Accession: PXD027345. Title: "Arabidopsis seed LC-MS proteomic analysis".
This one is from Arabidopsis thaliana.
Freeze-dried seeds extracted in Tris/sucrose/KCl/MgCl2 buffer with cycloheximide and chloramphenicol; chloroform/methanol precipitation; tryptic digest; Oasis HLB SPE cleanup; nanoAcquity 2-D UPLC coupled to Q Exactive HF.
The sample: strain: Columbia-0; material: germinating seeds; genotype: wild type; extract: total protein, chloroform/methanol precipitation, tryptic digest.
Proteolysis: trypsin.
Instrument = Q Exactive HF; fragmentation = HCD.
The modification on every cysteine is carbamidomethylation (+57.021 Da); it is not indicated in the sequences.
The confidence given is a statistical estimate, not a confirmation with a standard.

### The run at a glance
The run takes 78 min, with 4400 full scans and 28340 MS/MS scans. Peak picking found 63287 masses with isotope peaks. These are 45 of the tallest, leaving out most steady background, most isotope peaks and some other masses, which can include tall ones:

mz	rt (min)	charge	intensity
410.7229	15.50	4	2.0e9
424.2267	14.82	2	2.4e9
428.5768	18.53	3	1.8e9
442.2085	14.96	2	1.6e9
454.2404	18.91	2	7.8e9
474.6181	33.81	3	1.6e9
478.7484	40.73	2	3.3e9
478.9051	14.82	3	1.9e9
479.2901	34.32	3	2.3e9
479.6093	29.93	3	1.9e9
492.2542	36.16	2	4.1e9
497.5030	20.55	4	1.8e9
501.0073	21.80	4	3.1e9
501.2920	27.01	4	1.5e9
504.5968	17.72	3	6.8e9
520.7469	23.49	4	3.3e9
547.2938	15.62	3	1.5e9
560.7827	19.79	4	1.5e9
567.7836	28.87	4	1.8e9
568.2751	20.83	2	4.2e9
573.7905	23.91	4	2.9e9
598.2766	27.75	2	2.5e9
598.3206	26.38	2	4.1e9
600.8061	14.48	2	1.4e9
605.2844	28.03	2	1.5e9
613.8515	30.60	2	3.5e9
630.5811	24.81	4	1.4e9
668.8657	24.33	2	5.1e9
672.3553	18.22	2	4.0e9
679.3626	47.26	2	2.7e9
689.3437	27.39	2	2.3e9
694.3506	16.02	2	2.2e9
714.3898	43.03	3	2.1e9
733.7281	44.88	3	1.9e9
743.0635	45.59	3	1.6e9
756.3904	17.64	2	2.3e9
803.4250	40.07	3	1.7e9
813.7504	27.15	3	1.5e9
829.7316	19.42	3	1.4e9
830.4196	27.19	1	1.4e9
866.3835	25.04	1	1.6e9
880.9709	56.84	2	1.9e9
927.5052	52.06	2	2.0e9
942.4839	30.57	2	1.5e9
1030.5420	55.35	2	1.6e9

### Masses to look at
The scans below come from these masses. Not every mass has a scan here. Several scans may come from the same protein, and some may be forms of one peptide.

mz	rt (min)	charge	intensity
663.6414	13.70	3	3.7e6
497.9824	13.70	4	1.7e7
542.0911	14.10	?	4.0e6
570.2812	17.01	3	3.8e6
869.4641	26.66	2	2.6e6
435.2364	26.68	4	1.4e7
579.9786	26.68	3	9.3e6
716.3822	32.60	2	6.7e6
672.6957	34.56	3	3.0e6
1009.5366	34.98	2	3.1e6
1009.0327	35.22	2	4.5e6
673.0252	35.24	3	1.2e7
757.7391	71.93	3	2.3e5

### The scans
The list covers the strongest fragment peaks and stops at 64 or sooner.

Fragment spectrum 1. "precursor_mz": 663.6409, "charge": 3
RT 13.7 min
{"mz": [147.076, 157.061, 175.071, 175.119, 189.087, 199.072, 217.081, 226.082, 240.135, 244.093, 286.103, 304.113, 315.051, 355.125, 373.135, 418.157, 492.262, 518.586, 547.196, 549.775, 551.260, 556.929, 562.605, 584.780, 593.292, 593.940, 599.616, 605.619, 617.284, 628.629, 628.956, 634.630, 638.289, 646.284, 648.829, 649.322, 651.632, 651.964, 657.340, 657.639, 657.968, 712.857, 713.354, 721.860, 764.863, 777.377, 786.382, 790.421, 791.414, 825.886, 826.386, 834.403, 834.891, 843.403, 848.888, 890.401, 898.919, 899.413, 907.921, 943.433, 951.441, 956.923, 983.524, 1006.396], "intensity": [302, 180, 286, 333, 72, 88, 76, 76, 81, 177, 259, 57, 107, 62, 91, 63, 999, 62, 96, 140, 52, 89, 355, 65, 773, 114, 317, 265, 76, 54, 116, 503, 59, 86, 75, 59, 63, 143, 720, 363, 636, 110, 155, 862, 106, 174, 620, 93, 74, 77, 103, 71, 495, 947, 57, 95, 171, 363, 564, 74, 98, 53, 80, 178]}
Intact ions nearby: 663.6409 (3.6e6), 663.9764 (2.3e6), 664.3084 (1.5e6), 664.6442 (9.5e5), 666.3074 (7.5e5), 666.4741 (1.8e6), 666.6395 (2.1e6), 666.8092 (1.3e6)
Fragment annotation: 175.119: y(1) +R, 983.524: y(7), 492.262: y(7)++, 549.775: y(8)++ +D, 593.292: y(9)++ +S, 657.340: y(10)++ +K, 721.860: y(11)++ +E, 786.382: y(12)++ +E, 843.403: y(13)++ +N, 562.605: y(13)+++, 907.921: y(14)++ +E, 605.619: y(14)+++, 951.441: y(15)++ +S, 634.630: y(15)+++, 175.071: b(2) +SS, 304.113: b(3) +E, 418.157: b(4) +N, 547.196: b(5) +E, 1006.396: b(9), 584.780: y(9)-NH3++, 648.829: y(10)-NH3++, 712.857: y(11)-H2O++, 713.354: y(11)-NH3++, 777.377: y(12)-H2O++, 834.403: y(13)-H2O++, 834.891: y(13)-NH3++, 898.919: y(14)-H2O++, 899.413: y(14)-NH3++, 157.061: b(2)-H2O, 286.103: b(3)-H2O, 147.076: a(2), 657.639: p-H2O+++, 657.968: p-NH3+++, 189.087: SE-CO internal, 199.072: SE-H2O internal, 217.081: SE internal, 226.082: EN-H2O internal, 244.093: EN internal, 355.125: ENE-H2O internal, 373.135: ENE internal
Rank 1: SSENEEKSDTWHRVER (0.99)
From: 17.4 kDa class I heat shock protein (HSP17.4A, P19036)

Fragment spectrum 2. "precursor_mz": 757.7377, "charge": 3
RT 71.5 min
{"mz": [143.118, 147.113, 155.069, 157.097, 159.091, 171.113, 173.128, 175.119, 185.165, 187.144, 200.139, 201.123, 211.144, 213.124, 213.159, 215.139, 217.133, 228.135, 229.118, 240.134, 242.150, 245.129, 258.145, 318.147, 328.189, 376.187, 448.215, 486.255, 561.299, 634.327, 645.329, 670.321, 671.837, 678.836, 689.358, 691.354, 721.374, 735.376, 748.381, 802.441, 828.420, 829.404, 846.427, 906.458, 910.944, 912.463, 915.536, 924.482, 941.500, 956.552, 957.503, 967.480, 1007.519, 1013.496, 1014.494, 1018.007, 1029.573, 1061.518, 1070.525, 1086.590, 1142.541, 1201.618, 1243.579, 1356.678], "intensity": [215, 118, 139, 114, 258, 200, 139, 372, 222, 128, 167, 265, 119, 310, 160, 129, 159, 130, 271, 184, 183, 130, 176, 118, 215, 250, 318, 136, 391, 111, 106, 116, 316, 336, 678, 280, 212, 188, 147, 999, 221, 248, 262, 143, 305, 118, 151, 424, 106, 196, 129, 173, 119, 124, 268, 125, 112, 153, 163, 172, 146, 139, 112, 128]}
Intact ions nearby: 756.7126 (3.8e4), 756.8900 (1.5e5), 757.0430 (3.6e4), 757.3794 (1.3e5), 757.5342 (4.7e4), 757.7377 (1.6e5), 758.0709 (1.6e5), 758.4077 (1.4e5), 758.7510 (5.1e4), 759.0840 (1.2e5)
Fragment annotation: 175.119: y(1) +R, 448.215: y(4) +SGE, 561.299: y(5) +I, 689.358: y(6) +Q, 802.441: y(7) +L, 1029.573: y(9) +NI, 1086.590: y(10) +G, 1201.618: y(11) +D, 1007.519: y(18)++, 258.145: b(2) +KE, 486.255: b(4) +EV, 678.836: b(12)++, 735.376: b(13)++ +I, 240.134: b(2)-H2O, 670.321: b(12)-NH3++, 328.189: VEV internal
Rank 1: KEEVKVEVEDGNILQISGER (0.99)
From: 17.4 kDa class I heat shock protein (HSP17.4A, P19036) (or a close relative)

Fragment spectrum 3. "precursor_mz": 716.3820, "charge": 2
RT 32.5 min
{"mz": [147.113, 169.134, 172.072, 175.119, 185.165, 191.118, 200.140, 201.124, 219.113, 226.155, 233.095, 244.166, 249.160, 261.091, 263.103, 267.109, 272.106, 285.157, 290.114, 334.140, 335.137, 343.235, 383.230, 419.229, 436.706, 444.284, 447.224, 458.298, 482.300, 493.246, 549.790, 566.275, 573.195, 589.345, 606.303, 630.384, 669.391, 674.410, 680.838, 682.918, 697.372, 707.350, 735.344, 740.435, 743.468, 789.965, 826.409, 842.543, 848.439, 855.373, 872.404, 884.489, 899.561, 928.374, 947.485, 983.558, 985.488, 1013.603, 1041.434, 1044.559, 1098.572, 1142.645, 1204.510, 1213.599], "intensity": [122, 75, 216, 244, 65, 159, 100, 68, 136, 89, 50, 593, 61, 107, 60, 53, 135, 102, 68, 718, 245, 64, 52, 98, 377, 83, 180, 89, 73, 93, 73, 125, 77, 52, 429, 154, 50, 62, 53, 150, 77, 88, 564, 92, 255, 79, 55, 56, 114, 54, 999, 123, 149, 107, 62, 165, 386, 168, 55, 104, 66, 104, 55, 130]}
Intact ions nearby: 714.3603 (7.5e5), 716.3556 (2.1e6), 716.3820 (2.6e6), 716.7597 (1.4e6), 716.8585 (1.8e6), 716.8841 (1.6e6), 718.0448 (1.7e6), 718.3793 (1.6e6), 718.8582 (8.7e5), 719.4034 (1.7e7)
Fragment annotation: 147.113: y(1) +K, 244.166: y(2) +P, 343.235: y(3) +V, 444.284: y(4) +T, 630.384: y(6) +SV, 743.468: y(7) +L, 842.543: y(8) +V, 899.561: y(9) +G, 1013.603: y(10) +N, 1142.645: y(11) +E, 290.114: b(3) +ASM, 226.155: y(2)-H2O, 272.106: b(3)-H2O, 573.195: b(6)-NH3
Rank 1: ASMENGVLSVTVPK (0.99)
From: 17.4 kDa class I heat shock protein (HSP17.4A, P19036) (or a close relative)

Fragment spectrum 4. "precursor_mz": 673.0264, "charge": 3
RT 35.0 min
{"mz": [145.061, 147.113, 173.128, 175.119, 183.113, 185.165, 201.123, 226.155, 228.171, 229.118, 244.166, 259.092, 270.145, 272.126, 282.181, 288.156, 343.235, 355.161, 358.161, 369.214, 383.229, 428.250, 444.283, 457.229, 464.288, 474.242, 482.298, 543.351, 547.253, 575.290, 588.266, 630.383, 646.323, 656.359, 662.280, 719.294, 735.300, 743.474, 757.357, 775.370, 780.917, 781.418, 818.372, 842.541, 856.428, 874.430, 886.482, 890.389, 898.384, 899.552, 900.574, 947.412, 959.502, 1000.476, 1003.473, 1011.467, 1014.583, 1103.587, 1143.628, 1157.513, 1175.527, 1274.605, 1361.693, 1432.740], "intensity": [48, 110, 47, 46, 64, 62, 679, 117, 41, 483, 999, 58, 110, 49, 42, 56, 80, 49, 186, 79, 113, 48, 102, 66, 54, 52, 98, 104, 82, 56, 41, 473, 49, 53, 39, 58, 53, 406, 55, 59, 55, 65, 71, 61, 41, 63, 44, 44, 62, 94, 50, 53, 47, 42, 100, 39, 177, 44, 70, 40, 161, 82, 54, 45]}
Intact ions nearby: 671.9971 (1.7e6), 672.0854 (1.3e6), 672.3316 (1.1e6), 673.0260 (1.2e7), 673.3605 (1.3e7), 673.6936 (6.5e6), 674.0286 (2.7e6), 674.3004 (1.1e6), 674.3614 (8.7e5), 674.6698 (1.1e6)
Against scan 3, the neutral mass is about 585.31 Da heavier. Recurring here: that scan's y(1), y(2), y(3), y(4), y(6), y(7), y(8) and y(9).
Fragment annotation: 147.113: y(1) +K, 244.166: y(2) +P, 343.235: y(3) +V, 444.283: y(4) +T, 543.351: y(5) +V, 630.383: y(6) +S, 743.474: y(7) +L, 842.541: y(8) +V, 899.552: y(9) +G, 1014.583: y(10) +N[+0.9840], 1143.628: y(11) +E, 1361.693: y(13) +SM, 1432.740: y(14) +A, 780.917: y(15)++ +K, 959.502: y(18)++ +EEV, 229.118: b(2) +VE, 358.161: b(3) +E, 457.229: b(4) +V, 656.359: b(6) +KA, 874.430: b(8) +SM, 1003.473: b(9) +E, 1175.527: b(11) +N[+0.9840]G, 588.266: b(11)++, 1274.605: b(12) +V, 226.155: y(2)-H2O, 856.428: b(8)-H2O, 1157.513: b(11)-H2O, 201.123: a(2), 228.171: VK internal, 259.092: EE internal, 270.145: SVT-H2O internal, 272.126: N[+0.9840]GV internal, 288.156: SVT internal, 428.250: EVKA internal, 781.418: y(15)++ isotope
Rank 1: VEEVKASMEN[+0.9840]GVLSVTVPK (0.99)
From: 17.4 kDa class I heat shock protein (HSP17.4A, P19036)

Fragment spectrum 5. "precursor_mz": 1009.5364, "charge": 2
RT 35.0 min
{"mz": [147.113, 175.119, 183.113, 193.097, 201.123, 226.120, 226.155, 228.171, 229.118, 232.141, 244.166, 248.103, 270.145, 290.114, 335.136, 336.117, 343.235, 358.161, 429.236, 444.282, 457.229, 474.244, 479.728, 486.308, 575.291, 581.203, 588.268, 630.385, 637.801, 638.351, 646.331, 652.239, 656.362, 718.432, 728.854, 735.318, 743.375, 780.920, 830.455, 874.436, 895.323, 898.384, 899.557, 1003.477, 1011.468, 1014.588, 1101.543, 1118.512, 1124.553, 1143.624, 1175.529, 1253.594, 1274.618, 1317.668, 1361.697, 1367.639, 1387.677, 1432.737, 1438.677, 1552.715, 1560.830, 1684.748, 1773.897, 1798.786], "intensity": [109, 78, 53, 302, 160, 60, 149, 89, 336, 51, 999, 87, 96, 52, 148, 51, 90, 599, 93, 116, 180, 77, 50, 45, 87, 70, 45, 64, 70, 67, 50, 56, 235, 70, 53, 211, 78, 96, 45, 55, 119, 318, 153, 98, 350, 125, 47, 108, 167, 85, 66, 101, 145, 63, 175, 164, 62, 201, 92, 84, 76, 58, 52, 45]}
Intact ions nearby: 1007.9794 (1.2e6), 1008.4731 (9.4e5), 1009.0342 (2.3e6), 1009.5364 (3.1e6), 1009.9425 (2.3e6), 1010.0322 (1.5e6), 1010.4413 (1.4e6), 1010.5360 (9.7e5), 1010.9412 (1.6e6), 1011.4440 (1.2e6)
Fragment annotation: 147.113: y(1) +K, 244.166: y(2) +P, 343.235: y(3) +V, 444.282: y(4) +T, 630.385: y(6) +SV, 899.557: y(9) +GVL, 1014.588: y(10) +N[+0.9840], 1143.624: y(11) +E, 1361.697: y(13) +SM, 1432.737: y(14) +A, 1560.830: y(15) +K, 780.920: y(15)++, 830.455: y(16)++ +V, 229.118: b(2) +VE, 358.161: b(3) +E, 457.229: b(4) +V, 656.362: b(6) +KA, 874.436: b(8) +SM, 1003.477: b(9) +E, 1118.512: b(10) +N[+0.9840], 1175.529: b(11) +G, 588.268: b(11)++, 637.801: b(12)++ +V, 1387.677: b(13) +L, 1773.897: b(17), 226.155: y(2)-H2O, 638.351: b(6)-H2O, 728.854: b(14)-H2O++, 201.123: a(2), 429.236: a(4), 228.171: VK internal
Rank 1: VEEVKASMEN[+0.9840]GVLSVTVPK isolated at M+1 (0.90)
From: 17.4 kDa class I heat shock protein (HSP17.4A, P19036)

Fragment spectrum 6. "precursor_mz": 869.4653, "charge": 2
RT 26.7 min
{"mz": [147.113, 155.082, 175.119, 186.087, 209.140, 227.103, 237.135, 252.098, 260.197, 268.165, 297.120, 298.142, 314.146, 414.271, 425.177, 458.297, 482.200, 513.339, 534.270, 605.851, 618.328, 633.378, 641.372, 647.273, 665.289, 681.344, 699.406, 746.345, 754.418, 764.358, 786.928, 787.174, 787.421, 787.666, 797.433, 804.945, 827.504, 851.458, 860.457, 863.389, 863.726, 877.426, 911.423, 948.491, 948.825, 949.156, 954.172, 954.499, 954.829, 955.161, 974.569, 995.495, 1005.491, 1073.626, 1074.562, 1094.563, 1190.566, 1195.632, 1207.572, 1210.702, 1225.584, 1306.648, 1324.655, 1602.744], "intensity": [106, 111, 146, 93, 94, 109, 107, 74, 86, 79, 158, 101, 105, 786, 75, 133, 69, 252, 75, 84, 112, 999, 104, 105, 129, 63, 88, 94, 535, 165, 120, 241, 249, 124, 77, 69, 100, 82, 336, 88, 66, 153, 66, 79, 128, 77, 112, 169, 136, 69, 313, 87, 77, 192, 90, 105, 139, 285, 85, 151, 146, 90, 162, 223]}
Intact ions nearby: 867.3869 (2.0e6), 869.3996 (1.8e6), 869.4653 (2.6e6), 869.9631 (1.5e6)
Fragment annotation: 147.113: y(1) +K, 260.197: y(2) +L, 414.271: y(4) +PG, 513.339: y(5) +V, 699.406: y(7) +AD, 827.504: y(8) +K, 974.569: y(9) +F, 1210.702: y(11) +HV, 605.851: y(11)++, 641.372: y(12)++ +A, 754.418: y(14)++ +PE, 804.945: y(15)++ +T, 665.289: b(6), 764.358: b(7) +V, 911.423: b(8) +F, 1225.584: b(11) +KAD, 1324.655: b(12) +V, 647.273: b(6)-H2O, 746.345: b(7)-H2O, 1207.572: b(11)-H2O, 1306.648: b(12)-H2O, 860.457: p-H2O++, 155.082: PG internal, 209.140: HV-CO internal, 227.103: PE internal, 237.135: HV internal, 268.165: PGL internal, 298.142: PEA internal, 534.270: PEAHV internal
Rank 1: ETPEAHVFKADVPGLK (0.99)
From: 17.4 kDa class I heat shock protein (HSP17.4A, P19036)

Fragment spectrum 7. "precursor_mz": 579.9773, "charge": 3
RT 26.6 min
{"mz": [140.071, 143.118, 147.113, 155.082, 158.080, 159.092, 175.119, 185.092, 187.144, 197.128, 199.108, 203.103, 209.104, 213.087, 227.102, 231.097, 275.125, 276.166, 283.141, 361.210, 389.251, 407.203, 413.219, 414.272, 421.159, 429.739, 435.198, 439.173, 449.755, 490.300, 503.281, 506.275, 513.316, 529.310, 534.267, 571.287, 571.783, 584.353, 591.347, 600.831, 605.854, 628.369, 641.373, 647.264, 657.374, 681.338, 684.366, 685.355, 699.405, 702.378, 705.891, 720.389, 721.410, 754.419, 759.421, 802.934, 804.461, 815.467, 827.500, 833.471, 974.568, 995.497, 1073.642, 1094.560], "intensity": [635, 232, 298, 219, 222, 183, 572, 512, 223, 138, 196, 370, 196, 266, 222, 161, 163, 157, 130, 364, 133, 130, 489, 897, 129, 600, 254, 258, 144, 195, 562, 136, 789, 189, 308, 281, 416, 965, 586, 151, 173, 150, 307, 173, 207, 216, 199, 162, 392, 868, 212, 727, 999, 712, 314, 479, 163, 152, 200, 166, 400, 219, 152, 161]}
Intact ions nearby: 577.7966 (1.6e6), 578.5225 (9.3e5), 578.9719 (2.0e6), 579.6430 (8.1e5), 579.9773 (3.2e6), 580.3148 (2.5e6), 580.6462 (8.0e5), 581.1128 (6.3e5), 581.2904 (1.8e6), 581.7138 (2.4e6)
Same neutral mass as scan 6, at another charge and at about the same time. Recurring here: scan 6's y(1), y(4), y(7), y(8), y(9), y(11)++, y(12)++ and y(14)++.
Fragment annotation: 147.113: y(1) +K, 414.272: y(4) +PGL, 628.369: y(6) +DV, 699.405: y(7) +A, 827.500: y(8) +K, 974.568: y(9) +F, 1073.642: y(10) +V, 605.854: y(11)++ +H, 641.373: y(12)++ +A, 705.891: y(13)++ +E, 754.419: y(14)++ +P, 503.281: y(14)+++, 231.097: b(2) +ET, 213.087: b(2)-H2O, 203.103: a(2), 435.198: PEAH internal, 534.267: PEAHV internal, 681.338: PEAHVF internal
Rank 1: ETPEAHVFKADVPGLK (0.99)
From: 17.4 kDa class I heat shock protein (HSP17.4A, P19036)

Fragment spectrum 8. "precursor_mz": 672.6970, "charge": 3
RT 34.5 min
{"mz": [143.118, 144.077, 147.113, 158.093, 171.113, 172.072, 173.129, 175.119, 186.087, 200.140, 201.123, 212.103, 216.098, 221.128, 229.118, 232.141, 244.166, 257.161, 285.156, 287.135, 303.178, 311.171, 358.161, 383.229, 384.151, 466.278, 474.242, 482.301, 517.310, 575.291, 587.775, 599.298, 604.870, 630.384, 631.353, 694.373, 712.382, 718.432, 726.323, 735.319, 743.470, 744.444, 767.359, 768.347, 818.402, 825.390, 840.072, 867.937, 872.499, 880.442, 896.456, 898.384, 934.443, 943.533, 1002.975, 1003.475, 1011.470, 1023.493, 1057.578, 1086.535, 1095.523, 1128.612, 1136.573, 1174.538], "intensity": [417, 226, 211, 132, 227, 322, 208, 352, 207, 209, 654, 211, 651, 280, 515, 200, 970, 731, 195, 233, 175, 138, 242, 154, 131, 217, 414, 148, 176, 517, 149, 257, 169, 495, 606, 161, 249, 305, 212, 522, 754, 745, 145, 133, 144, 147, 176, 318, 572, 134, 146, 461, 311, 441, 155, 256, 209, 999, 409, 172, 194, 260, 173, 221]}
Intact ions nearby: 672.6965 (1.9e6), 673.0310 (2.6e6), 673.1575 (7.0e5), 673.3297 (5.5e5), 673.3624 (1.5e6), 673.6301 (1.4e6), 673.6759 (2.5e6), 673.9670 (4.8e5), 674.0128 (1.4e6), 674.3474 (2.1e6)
Compared with scan 4, the neutral mass is about 0.99 Da lighter. Shared peaks include that scan's b(2), b(3), b(9), y(1), y(2), y(6) and y(7). Shifted by that mass, divided by the ion's charge: scan 4's b(11) to 1174.538, b(11)++ to 587.775.
Fragment annotation: 147.113: y(1) +K, 244.166: y(2) +P, 630.384: y(6), 743.470: y(7) +L, 229.118: b(2) +VE, 358.161: b(3) +E, 1003.475: b(9), 1174.538: b(11) +NG, 587.775: b(11)++, 201.123: a(2)
Rank 1: VEEVKASMENGVLSVTVPK (0.90)
From: 17.4 kDa class I heat shock protein (HSP17.4A, P19036)

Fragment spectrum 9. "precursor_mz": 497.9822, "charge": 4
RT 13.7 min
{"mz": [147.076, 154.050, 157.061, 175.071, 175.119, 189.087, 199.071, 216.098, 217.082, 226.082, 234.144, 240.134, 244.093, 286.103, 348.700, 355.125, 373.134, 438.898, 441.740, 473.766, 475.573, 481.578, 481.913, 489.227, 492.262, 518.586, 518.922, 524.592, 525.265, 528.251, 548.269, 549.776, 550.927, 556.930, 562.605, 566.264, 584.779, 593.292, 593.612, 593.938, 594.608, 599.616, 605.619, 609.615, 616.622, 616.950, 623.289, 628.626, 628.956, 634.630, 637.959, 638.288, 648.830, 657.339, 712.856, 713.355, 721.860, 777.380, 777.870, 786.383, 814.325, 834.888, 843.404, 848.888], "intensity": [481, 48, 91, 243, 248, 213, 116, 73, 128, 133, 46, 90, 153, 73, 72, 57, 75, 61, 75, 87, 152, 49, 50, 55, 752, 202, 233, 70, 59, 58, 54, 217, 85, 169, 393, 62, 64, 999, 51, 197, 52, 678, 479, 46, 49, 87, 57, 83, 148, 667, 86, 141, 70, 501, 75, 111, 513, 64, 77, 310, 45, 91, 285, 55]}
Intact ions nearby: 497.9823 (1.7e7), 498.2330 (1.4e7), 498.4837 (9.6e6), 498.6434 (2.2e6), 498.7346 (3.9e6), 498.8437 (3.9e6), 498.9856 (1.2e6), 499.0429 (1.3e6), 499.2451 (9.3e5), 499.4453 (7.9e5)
The same neutral mass as scan 1, in a different charge state and at about the same time. The peaks in common include that scan's y(9)++, y(10)++, y(11)++, y(12)++, y(13)++, y(13)+++, y(14)+++ and y(15)+++.
Fragment annotation: 175.119: y(1) +R, 348.700: y(5)++, 441.740: y(6)++ +W, 492.262: y(7)++ +T, 549.776: y(8)++ +D, 593.292: y(9)++ +S, 657.339: y(10)++ +K, 721.860: y(11)++ +E, 481.578: y(11)+++, 786.383: y(12)++ +E, 524.592: y(12)+++, 843.404: y(13)++ +N, 562.605: y(13)+++, 605.619: y(14)+++ +E, 634.630: y(15)+++ +S, 175.071: b(2) +SS, 584.779: y(9)-NH3++, 648.830: y(10)-NH3++, 712.856: y(11)-H2O++, 713.355: y(11)-NH3++, 777.380: y(12)-H2O++, 777.870: y(12)-NH3++, 834.888: y(13)-NH3++, 157.061: b(2)-H2O, 286.103: b(3)-H2O, 147.076: a(2), 189.087: SE-CO internal, 199.071: SE-H2O internal, 216.098: EN-CO internal, 217.082: SE internal, 226.082: EN-H2O internal, 244.093: EN internal, 355.125: ENE-H2O internal, 373.134: ENE internal, 481.913: y(11)+++ isotope
Rank 1: SSENEEKSDTWHRVER (0.99)
From: 17.4 kDa class I heat shock protein (HSP17.4A, P19036)

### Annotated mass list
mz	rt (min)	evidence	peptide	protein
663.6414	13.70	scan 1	SSENEEKSDTWHRVER	HSP17.4A
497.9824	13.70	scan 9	SSENEEKSDTWHRVER	HSP17.4A
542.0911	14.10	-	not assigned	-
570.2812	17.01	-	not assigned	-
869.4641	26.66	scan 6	ETPEAHVFKADVPGLK	HSP17.4A
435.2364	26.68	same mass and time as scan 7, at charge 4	ETPEAHVFKADVPGLK	HSP17.4A
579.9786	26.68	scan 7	ETPEAHVFKADVPGLK	HSP17.4A
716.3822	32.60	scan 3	ASMENGVLSVTVPK	HSP17.4A (or a close relative)
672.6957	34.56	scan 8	VEEVKASMENGVLSVTVPK	HSP17.4A
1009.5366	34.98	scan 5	VEEVKASMEN[+0.9840]GVLSVTVPK isolated at M+1	HSP17.4A
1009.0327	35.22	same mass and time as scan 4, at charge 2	VEEVKASMEN[+0.9840]GVLSVTVPK	HSP17.4A
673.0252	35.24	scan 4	VEEVKASMEN[+0.9840]GVLSVTVPK	HSP17.4A
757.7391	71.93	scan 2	KEEVKVEVEDGNILQISGER	HSP17.4A (or a close relative)

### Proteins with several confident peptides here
- Scans 1, 2, 3, 4, 5, 6, 7, 8 and 9: 5 peptides of 17.4 kDa class I heat shock protein (HSP17.4A, P19036). These scans cover residues 55-106 and 123-141 of its 156 residues. 2 of the peptides could also come from a close relative.